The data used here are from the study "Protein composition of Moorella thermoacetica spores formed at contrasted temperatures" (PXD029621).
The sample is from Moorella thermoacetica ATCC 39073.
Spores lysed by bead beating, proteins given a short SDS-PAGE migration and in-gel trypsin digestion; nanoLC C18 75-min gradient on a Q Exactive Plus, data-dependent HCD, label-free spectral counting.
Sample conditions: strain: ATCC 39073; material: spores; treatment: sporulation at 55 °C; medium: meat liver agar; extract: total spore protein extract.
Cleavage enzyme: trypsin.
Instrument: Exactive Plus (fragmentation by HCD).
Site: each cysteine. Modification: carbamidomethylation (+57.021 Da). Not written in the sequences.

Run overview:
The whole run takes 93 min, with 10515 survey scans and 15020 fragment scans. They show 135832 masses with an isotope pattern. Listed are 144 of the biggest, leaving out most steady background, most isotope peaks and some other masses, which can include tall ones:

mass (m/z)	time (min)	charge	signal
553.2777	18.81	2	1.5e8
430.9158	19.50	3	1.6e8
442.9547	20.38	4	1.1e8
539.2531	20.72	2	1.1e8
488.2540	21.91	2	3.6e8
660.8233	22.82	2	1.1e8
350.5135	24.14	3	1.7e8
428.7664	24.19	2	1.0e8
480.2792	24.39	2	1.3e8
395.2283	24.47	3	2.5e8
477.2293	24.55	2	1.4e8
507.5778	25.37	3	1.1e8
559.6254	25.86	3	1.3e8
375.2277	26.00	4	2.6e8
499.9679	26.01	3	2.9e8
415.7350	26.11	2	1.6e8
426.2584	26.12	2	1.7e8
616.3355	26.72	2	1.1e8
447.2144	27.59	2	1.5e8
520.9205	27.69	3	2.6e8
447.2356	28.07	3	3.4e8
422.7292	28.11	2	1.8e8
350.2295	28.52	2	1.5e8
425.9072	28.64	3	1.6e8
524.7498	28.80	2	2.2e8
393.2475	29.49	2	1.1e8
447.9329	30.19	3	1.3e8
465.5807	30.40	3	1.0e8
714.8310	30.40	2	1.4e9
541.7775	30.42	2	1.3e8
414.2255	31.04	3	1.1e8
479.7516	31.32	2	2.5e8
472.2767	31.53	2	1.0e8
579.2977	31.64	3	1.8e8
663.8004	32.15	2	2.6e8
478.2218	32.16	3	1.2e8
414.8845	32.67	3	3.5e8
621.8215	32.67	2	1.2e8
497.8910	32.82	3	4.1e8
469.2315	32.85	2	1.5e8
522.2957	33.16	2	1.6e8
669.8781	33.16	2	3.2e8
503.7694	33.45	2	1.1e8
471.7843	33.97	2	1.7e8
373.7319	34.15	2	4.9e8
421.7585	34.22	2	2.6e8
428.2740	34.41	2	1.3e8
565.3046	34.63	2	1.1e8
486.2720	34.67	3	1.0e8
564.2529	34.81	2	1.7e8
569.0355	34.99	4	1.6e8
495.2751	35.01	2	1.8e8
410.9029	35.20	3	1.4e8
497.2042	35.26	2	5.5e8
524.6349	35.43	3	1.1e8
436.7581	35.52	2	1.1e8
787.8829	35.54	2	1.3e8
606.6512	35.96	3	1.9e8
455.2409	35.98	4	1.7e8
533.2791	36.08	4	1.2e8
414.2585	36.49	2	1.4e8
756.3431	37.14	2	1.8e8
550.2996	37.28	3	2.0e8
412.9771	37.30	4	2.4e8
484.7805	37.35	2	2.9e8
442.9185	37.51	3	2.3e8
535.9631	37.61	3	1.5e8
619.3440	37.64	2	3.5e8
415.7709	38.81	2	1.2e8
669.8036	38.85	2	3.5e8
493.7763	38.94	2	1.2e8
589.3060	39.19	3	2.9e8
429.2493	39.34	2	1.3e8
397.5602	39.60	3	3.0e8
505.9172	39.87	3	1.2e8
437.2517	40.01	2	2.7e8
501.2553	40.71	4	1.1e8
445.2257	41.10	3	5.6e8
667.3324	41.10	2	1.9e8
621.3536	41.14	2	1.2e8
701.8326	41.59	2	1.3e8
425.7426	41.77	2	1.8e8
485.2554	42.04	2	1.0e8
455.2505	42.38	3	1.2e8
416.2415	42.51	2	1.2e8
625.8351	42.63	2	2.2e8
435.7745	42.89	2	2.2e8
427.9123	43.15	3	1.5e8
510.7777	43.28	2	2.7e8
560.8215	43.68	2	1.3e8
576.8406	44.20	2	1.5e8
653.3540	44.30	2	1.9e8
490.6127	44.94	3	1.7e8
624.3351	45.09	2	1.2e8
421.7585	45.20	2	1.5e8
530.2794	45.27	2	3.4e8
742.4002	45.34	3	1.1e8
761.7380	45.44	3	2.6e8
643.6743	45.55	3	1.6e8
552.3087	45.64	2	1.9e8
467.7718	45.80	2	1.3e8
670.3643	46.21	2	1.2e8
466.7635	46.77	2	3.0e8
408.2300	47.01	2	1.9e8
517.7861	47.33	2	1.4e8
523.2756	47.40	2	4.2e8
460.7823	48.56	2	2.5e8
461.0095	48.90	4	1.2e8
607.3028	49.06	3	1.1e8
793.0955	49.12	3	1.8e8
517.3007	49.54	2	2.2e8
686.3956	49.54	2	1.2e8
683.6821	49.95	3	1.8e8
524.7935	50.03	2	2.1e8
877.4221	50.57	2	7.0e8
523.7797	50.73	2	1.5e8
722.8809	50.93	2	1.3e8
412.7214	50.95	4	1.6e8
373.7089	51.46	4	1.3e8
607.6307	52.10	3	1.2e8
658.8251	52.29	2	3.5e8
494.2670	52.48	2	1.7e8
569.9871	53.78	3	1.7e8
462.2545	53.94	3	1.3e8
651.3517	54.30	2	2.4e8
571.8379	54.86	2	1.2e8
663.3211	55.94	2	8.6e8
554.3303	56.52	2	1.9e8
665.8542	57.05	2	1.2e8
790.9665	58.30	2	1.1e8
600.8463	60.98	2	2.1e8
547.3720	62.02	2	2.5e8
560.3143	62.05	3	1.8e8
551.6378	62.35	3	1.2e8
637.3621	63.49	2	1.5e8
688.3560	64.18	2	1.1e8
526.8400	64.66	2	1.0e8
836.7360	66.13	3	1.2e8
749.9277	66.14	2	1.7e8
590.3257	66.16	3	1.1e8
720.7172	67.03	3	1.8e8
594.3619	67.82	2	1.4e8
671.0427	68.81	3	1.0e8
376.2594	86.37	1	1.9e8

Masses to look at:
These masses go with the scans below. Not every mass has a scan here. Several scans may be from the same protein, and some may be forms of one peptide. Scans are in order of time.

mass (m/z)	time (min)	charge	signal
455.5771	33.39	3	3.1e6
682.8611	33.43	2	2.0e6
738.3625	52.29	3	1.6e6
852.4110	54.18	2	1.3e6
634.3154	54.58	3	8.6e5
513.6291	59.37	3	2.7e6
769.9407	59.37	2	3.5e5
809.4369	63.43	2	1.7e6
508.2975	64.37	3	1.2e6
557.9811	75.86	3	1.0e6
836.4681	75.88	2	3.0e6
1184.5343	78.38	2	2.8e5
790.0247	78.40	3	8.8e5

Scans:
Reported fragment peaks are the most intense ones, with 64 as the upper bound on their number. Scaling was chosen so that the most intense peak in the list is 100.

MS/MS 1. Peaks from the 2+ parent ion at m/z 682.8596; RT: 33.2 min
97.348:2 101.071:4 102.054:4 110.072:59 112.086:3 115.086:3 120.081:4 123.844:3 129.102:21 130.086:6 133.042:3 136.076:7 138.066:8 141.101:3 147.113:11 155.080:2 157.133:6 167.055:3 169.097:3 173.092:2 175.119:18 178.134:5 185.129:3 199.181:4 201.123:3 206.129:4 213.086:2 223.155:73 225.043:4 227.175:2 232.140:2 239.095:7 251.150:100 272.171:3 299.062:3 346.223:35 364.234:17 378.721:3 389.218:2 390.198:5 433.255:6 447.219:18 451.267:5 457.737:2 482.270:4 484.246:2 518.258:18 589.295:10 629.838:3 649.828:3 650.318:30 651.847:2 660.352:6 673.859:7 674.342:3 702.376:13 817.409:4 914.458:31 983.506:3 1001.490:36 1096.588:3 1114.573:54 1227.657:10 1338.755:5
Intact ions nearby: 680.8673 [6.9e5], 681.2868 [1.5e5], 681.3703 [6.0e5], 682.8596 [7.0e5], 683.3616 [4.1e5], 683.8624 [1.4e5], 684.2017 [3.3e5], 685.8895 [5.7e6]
Best match: HLISPDLAAGGGEK (99%)
Peak annotations: imm E at 102.054; imm H at 110.072; y1-H2O at 129.102; y1-NH3 at 130.086; y1 at 147.113; int. LA-CO at 157.133; int. LA at 185.129; int. LI-CO at 199.181; int. IS at 201.123; int. PD at 213.086; a2 at 223.155; int. LI at 227.175; b2 at 251.150; b3-H2O at 346.223; b3 at 364.234; y4 at 390.198; b4-H2O at 433.255; y5 at 447.219; b4 at 451.267; y10 2+ at 457.737; y6 at 518.258; y7 at 589.295; parent-H2O 2+ at 673.859; parent-NH3 2+ at 674.342; y8 at 702.376; y9 at 817.409; y10 at 914.458; y11 at 1001.490; y12 at 1114.573; y13 at 1227.657

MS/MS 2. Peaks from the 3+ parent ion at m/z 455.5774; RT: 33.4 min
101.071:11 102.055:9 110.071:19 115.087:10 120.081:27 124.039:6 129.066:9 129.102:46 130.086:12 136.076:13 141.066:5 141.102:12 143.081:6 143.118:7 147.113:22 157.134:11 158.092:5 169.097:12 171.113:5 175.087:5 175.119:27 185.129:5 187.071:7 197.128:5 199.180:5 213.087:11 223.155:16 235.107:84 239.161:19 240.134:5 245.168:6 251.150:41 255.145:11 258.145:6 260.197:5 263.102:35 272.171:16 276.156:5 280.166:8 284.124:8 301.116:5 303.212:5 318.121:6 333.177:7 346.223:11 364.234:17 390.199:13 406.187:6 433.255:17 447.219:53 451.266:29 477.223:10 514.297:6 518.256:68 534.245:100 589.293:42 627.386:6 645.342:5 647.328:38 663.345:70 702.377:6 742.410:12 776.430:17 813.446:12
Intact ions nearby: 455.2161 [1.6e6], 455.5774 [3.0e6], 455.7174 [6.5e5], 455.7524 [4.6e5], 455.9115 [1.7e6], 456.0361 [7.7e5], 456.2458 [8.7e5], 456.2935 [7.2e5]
The same neutral mass as scan 1, at another charge and at about the same time. Recurring here: scan 1's b3, b4, y1, y4, y5, y6, y7 and y8.
Best match: HLISPDLAAGGGEK (99%)
Peak annotations: int. AG-CO at 101.071; imm E at 102.055; imm H at 110.071; int. AA-CO at 115.087; int. AG at 129.066; y1-H2O at 129.102; y1-NH3 at 130.086; int. AA at 143.081; y1 at 147.113; int. LA-CO at 157.134; int. LA at 185.129; int. GE at 187.071; int. PD at 213.087; a2 at 223.155; b2 at 251.150; y2-H2O at 258.145; y2 at 276.156; int. GGGE at 301.116; y3 at 333.177; b3-H2O at 346.223; b3 at 364.234; y4 at 390.199; b4-H2O at 433.255; y5 at 447.219; b4 at 451.266; y6 at 518.256; y7 at 589.293; b6 at 663.345; y8 at 702.377; b7 at 776.430

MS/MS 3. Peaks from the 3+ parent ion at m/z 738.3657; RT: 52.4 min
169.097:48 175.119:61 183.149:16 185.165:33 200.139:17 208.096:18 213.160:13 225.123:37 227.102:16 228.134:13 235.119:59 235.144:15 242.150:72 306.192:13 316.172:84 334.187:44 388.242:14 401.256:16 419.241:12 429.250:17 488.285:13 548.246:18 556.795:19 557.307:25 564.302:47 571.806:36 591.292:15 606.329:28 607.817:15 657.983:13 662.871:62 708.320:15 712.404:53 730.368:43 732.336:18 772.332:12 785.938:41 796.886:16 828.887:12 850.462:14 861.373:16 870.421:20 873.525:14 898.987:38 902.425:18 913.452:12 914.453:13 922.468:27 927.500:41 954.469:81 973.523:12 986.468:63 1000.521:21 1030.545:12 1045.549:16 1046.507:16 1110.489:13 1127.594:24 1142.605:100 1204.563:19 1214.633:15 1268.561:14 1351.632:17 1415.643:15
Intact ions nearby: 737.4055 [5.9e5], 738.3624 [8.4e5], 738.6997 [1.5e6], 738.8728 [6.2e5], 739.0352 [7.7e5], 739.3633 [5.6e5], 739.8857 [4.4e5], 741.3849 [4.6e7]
Best match: IQPAFLQFSAGKEM[Oxidation]TPM[Oxidation]ER (99%)
Peak annotations: y1 at 175.119; b2-NH3 at 225.123; b2 at 242.150; int. PAFL at 429.250; y4 at 548.246; b5 at 557.307; y17 3+ at 657.983; y12 2+ at 708.320; y6-CH4SO at 732.336; y14-CH4SO 2+ at 796.886; y14 2+ at 828.887; y7-CH4SO at 861.373; y15-CH4SO 2+ at 870.421; y15 2+ at 902.425; b8-H2O at 927.500; y17-CH4SO 2+ at 954.469; y17 2+ at 986.468; y9 at 1110.489; b11-H2O at 1142.605; y11-CH4SO at 1204.563; y11 at 1268.561; y12-CH4SO at 1351.632; y12 at 1415.643

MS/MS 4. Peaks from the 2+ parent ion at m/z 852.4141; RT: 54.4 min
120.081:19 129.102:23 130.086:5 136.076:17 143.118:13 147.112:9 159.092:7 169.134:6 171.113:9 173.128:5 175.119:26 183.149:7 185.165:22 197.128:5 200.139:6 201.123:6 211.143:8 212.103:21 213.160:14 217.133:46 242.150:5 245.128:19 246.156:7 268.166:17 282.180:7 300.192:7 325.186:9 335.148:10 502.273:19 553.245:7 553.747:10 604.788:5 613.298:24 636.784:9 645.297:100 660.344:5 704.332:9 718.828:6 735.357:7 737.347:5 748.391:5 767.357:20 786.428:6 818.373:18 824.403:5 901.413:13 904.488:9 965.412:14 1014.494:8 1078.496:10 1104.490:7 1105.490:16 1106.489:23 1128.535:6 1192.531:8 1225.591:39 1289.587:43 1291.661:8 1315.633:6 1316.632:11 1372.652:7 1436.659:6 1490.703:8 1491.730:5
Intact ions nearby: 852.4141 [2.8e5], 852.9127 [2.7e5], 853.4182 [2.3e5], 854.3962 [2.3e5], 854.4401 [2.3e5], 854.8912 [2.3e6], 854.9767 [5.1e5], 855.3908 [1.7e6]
Best match: GLPFPNLM[Oxidation]NSDQQAR (99%)
Peak annotations: imm F at 120.081; a2 at 143.118; b2 at 171.113; y1 at 175.119; int. LP-CO at 183.149; int. LP at 211.143; int. PN at 212.103; int. PF-CO at 217.133; int. PF at 245.128; y2 at 246.156; b3 at 268.166; int. PNL at 325.186; y4 at 502.273; y11-CH4SO 2+ at 613.298; y11-NH3 2+ at 636.784; y11 2+ at 645.297; y6 at 704.332; y12 2+ at 718.828; y13-CH4SO 2+ at 735.357; y13 2+ at 767.357; y7 at 818.373; y8-CH4SO at 901.413; y8 at 965.412; y9-CH4SO at 1014.494; y9 at 1078.496; y10-CH4SO at 1128.535; y10 at 1192.531; y11-CH4SO at 1225.591; y11 at 1289.587; y12-CH4SO at 1372.652; y12 at 1436.659

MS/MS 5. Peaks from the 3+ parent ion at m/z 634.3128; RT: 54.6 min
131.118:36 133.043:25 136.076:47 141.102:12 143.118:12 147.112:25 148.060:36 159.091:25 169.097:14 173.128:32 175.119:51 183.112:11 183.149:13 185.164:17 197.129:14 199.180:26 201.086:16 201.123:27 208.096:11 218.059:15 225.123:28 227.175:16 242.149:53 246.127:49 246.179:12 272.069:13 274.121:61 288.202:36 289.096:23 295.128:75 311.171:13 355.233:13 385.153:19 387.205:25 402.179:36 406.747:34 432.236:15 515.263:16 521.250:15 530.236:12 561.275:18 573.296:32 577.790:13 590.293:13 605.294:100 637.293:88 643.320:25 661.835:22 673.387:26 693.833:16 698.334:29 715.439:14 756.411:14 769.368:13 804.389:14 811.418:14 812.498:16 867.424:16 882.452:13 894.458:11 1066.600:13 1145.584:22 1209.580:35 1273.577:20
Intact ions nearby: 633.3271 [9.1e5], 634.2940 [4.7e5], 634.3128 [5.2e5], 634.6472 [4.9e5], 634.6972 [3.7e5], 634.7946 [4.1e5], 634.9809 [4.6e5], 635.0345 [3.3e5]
Best match: LQCLLPAM[Oxidation]M[Oxidation]LHEAWR (99%)
Peak annotations: imm C(cam) at 133.043; imm W at 159.091; y1 at 175.119; b2-NH3 at 225.123; b2 at 242.149; b3-NH3 at 385.153; int. CLL at 387.205; b3 at 402.179; y3 at 432.236; b4 at 515.263; y4 at 561.275; y10-CH4SO 2+ at 605.294; y10 2+ at 637.293; y11-CH4SO 2+ at 661.835; y11 2+ at 693.833; y5 at 698.334; y6 at 811.418; y7-CH4SO at 894.458; y10-CH4SO at 1209.580; y10 at 1273.577

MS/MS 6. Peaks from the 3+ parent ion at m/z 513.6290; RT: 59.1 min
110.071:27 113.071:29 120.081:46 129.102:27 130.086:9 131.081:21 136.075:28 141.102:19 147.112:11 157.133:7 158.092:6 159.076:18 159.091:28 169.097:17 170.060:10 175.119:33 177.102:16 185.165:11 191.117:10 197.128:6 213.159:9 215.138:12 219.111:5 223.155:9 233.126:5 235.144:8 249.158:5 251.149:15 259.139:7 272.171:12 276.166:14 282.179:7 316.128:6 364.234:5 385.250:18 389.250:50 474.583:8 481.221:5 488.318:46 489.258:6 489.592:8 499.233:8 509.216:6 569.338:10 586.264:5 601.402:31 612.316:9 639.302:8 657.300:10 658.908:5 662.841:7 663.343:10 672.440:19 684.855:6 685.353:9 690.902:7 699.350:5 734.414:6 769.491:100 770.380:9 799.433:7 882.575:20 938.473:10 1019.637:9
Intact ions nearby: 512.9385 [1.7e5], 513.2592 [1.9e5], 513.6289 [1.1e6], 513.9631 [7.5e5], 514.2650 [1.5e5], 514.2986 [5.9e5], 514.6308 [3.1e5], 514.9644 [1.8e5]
Best match: ASTM[Oxidation]LHLPALVLTR (99%)
Peak annotations: imm H at 110.071; a2 at 131.081; int. PA-CO at 141.102; y1-NH3 at 158.092; b2 at 159.076; int. PA at 169.097; y1 at 175.119; int. LV-CO at 185.165; int. LT-H2O at 197.128; int. LV at 213.159; int. LT at 215.138; int. LH-CO at 223.155; int. LH at 251.149; y2-NH3 at 259.139; y2 at 276.166; int. LPA at 282.179; int. LHL at 364.234; y7 2+ at 385.250; y3 at 389.250; y4 at 488.318; int. TM[Oxidation]LH at 499.233; y5 at 601.402; b6 at 657.300; y12-CH4SO 2+ at 658.908; y6 at 672.440; y12 2+ at 690.902; y13 2+ at 734.414; y7 at 769.491; b7 at 770.380; y8 at 882.575; b9 at 938.473; y9 at 1019.637

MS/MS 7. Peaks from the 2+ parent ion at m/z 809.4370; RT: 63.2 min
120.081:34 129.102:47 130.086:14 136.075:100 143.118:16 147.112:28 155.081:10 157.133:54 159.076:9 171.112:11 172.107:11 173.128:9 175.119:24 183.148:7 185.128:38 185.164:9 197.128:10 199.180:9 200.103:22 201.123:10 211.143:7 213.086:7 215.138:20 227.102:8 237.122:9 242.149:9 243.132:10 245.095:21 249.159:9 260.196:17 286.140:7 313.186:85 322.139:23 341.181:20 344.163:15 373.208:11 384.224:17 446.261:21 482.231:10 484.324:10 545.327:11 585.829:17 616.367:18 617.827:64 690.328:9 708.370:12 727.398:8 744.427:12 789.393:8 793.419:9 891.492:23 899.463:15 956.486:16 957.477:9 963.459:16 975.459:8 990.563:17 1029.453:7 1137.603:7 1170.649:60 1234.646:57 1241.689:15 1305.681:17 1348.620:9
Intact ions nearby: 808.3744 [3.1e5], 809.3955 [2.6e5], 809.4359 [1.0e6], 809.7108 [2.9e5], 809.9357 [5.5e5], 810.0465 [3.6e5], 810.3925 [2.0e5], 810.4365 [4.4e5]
Best match: AIQAPM[Oxidation]VFQAVGELK (99%)
Peak annotations: imm F at 120.081; y1-H2O at 129.102; y1-NH3 at 130.086; int. AV-CO at 143.118; y1 at 147.112; a2 at 157.133; int. AV at 171.112; int. QA-CO at 172.107; b2 at 185.128; int. QA at 200.103; int. EL-CO at 215.138; int. IQ at 242.149; int. EL at 243.132; int. PM[Oxidation] at 245.095; y2 at 260.196; int. VGE at 286.140; b3 at 313.186; int. PM[Oxidation]V at 344.163; b4 at 384.224; y4 at 446.261; y5 at 545.327; y11-CH4SO 2+ at 585.829; y6 at 616.367; y11 2+ at 617.827; int. PM[Oxidation]VFQA at 690.328; y13-H2O 2+ at 708.370; y7-NH3 at 727.398; y7 at 744.427; y8 at 891.492; y9 at 990.563; y10 at 1137.603; y11-CH4SO at 1170.649; y11 at 1234.646; y12-CH4SO at 1241.689; y12 at 1305.681

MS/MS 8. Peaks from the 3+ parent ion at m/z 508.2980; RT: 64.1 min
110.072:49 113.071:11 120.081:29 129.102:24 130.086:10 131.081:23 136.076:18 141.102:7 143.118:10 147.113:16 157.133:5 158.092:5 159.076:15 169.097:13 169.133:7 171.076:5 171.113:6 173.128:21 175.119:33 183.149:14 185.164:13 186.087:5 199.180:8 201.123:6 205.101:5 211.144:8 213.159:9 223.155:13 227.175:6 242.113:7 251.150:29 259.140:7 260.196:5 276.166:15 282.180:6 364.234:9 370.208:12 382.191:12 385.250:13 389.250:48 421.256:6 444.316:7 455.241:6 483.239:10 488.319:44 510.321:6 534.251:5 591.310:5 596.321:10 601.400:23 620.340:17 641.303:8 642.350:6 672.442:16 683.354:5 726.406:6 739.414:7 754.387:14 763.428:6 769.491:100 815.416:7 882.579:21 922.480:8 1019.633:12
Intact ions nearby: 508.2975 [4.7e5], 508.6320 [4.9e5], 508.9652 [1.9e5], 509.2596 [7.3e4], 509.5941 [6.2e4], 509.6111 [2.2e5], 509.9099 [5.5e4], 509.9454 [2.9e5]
Against scan 6, the neutral mass is about 15.99 Da lighter. Recurring here: that scan's y3, y4, y5, y6, y7, y7 2+, y8 and y9. Shifted by that mass: scan 6's b6 to 641.303, b7 to 754.387, b9 to 922.480.
Best match: ASTMLHLPALVLTR (99%)
Peak annotations: imm H at 110.072; a2 at 131.081; int. PA-CO at 141.102; y1-NH3 at 158.092; b2 at 159.076; int. PA at 169.097; y1 at 175.119; int. LP-CO at 183.149; int. LV-CO at 185.164; int. LP at 211.144; int. LV at 213.159; int. LH-CO at 223.155; b3-H2O at 242.113; int. LH at 251.150; y2-NH3 at 259.140; y2 at 276.166; int. LPA at 282.180; int. LHL at 364.234; int. MLH at 382.191; y7 2+ at 385.250; y3 at 389.250; int. TMLH at 483.239; y4 at 488.319; y9 2+ at 510.321; y5 at 601.400; b6 at 641.303; y6 at 672.442; b7 at 754.387; y7 at 769.491; y8 at 882.579; b9 at 922.480; y9 at 1019.633

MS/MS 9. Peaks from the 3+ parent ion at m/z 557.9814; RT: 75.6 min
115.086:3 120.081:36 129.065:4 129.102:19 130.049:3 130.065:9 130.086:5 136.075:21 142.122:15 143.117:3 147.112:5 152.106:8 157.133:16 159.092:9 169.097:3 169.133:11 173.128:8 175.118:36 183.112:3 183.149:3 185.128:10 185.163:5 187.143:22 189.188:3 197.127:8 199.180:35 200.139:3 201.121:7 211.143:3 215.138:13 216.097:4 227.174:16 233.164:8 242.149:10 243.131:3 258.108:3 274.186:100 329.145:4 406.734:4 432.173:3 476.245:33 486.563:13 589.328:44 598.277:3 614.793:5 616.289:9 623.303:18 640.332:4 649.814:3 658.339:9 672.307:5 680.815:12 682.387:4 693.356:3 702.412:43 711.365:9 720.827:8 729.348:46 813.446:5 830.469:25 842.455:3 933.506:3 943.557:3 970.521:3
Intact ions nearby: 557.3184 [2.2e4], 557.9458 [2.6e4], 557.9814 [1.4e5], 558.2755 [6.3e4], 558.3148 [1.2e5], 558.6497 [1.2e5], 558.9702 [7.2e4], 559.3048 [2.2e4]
Best match: ILSSQEALQLLSDVR (99%)
Peak annotations: int. AL-CO at 157.133; int. LS-CO at 173.128; y1 at 175.118; int. LS-H2O at 183.112; int. AL at 185.128; a2 at 199.180; int. LS at 201.121; int. SQ at 216.097; b2 at 227.174; int. LQ at 242.149; int. QE at 258.108; y2 at 274.186; int. QEA at 329.145; y7-H2O 2+ at 406.734; int. SSQE at 432.173; y4 at 476.245; y5 at 589.328; b6-H2O at 640.332; b6 at 658.339; y6 at 702.412; b7-H2O at 711.365; y7-NH3 at 813.446; y7 at 830.469; b8 at 842.455; y8 at 943.557; b9 at 970.521

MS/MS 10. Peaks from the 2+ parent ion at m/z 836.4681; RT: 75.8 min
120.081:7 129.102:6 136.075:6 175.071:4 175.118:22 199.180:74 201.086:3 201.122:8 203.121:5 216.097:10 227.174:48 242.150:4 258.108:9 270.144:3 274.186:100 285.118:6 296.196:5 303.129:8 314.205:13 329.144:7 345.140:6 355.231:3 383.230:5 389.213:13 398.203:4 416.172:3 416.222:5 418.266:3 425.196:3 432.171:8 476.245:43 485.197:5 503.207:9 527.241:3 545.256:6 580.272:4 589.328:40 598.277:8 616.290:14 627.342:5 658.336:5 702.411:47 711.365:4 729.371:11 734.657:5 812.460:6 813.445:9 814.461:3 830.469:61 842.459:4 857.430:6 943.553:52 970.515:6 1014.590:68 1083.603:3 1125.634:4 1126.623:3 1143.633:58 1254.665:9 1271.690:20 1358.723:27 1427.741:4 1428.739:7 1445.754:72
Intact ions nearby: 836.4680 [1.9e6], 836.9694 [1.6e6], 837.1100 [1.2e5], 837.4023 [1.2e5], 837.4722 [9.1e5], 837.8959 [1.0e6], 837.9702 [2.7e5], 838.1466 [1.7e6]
Same neutral mass as scan 9, in a different charge state and at about the same time. Recurring here: scan 9's b9, y1, y2, y4, y5, y6, y7 and y8.
Best match: ILSSQEALQLLSDVR (99%)
Peak annotations: int. SS at 175.071; y1 at 175.118; a2 at 199.180; int. EA at 201.086; int. LS at 201.122; int. SQ at 216.097; b2 at 227.174; int. LQ at 242.150; int. QE at 258.108; y2 at 274.186; int. SSQ-H2O at 285.118; b3-H2O at 296.196; int. SSQ at 303.129; b3 at 314.205; int. QEA at 329.144; int. SQE at 345.140; int. LQL at 355.231; b4-H2O at 383.230; y3 at 389.213; int. SSQE at 432.171; y4 at 476.245; y5 at 589.328; y11-H2O 2+ at 627.342; b6 at 658.336; y6 at 702.411; b7-H2O at 711.365; b7 at 729.371; y7-H2O at 812.460; y7-NH3 at 813.445; a8 at 814.461; y7 at 830.469; b8 at 842.459; y8 at 943.553; b9 at 970.515; y9 at 1014.590; b10 at 1083.603; y10 at 1143.633; y11-NH3 at 1254.665; y11 at 1271.690; y12 at 1358.723; y13-H2O at 1427.741; y13-NH3 at 1428.739; y13 at 1445.754

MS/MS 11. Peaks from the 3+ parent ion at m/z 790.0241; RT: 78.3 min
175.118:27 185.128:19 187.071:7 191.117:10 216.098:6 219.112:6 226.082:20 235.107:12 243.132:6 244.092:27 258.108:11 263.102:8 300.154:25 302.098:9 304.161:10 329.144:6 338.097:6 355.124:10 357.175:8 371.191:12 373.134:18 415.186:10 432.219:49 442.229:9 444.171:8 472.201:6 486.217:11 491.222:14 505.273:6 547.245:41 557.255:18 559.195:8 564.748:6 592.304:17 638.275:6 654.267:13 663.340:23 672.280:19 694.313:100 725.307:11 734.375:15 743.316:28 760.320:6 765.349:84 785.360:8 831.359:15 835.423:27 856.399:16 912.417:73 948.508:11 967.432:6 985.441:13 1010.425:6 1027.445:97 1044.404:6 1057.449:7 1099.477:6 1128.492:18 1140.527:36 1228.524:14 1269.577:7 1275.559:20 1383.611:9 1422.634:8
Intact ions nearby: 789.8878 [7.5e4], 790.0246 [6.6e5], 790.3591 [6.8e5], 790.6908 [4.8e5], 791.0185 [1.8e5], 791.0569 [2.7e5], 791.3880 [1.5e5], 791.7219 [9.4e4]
Best match: LADAADDALENELDFAFDQER (99%)
Peak annotations: y1 at 175.118; b2 at 185.128; int. AD at 187.071; int. FA-CO at 191.117; int. EN-CO at 216.098; int. FA at 219.112; int. EN-H2O at 226.082; int. DF-CO at 235.107; int. LE at 243.132; int. EN at 244.092; int. QE at 258.108; int. DF at 263.102; b3 at 300.154; int. ADD at 302.098; y2 at 304.161; int. ADAA at 329.144; int. ENE-H2O at 355.124; int. LEN at 357.175; b4 at 371.191; int. ENE at 373.134; y3 at 432.219; b5 at 442.229; int. NELD at 472.201; int. LENE at 486.217; y4 at 547.245; b6 at 557.255; b7-H2O at 654.267; b7 at 672.280; y5 at 694.313; b8-H2O at 725.307; b8 at 743.316; y6 at 765.349; b9 at 856.399; y7 at 912.417; b10-H2O at 967.432; b10 at 985.441; y8-NH3 at 1010.425; y8 at 1027.445; b11 at 1099.477; y9 at 1140.527; b12 at 1228.524; y10 at 1269.577; y11 at 1383.611

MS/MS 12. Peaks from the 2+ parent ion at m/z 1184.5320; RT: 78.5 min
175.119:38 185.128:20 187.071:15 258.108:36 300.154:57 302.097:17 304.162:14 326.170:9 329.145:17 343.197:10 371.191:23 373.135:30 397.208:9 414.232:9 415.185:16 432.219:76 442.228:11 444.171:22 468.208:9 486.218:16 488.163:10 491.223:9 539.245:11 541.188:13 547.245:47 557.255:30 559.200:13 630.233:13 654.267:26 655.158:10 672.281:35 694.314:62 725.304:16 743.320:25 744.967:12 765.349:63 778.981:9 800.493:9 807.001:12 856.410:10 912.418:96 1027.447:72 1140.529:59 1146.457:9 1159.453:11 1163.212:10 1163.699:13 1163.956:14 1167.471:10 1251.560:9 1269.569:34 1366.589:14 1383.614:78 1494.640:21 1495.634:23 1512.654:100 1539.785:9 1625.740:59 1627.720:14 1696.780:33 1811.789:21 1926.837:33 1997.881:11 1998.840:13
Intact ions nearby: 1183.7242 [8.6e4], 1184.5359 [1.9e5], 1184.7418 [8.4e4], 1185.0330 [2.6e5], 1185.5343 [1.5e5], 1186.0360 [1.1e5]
The same neutral mass as scan 11, at another charge and at about the same time. Recurring here: that scan's y4, y5, y6, y7, y8, y9, y10 and y11.
Best match: LADAADDALENELDFAFDQER (99%)
Peak annotations: y1 at 175.119; b2 at 185.128; int. AD at 187.071; int. QE at 258.108; b3 at 300.154; int. ADD at 302.097; y2 at 304.162; int. ADAA at 329.145; a4 at 343.197; b4 at 371.191; int. ENE at 373.135; a5 at 414.232; y3 at 432.219; b5 at 442.228; int. LENE at 486.218; b6-H2O at 539.245; y4 at 547.245; b6 at 557.255; b7-H2O at 654.267; b7 at 672.281; y5 at 694.314; b8-H2O at 725.304; b8 at 743.320; y6 at 765.349; b9 at 856.410; y7 at 912.418; y8 at 1027.447; y9 at 1140.529; y10-H2O at 1251.560; y10 at 1269.569; y11-NH3 at 1366.589; y11 at 1383.614; y12-H2O at 1494.640; y12-NH3 at 1495.634; y12 at 1512.654; y13 at 1625.740; y14 at 1696.780; y15 at 1811.789; y16 at 1926.837; y17 at 1997.881

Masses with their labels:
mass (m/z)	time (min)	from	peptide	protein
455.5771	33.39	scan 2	HLISPDLAAGGGEK	mcsB
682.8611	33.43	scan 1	HLISPDLAAGGGEK	mcsB
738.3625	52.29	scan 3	IQPAFLQFSAGKEM[Oxidation]TPM[Oxidation]ER	mcsB
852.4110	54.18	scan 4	GLPFPNLM[Oxidation]NSDQQAR	mcsB
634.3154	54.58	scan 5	LQCLLPAM[Oxidation]M[Oxidation]LHEAWR	mcsB
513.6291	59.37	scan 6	ASTM[Oxidation]LHLPALVLTR	mcsB
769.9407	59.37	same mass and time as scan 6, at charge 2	ASTM[Oxidation]LHLPALVLTR	mcsB
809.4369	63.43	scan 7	AIQAPM[Oxidation]VFQAVGELK	mcsB
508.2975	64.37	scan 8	ASTMLHLPALVLTR	mcsB
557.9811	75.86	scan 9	ILSSQEALQLLSDVR	mcsB
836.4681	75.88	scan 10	ILSSQEALQLLSDVR	mcsB
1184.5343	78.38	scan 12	LADAADDALENELDFAFDQER	mcsB
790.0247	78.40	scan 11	LADAADDALENELDFAFDQER	mcsB

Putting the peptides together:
- Scans 1, 2, 3, 4, 5, 6, 7, 8, 9, 10, 11 and 12: 8 peptides of Protein-arginine kinase (mcsB, Q2RM40). These scans cover residues 35-49, 57-71, 90-103, 125-160, 176-189, 281-295 and 318-336 of its 350 residues.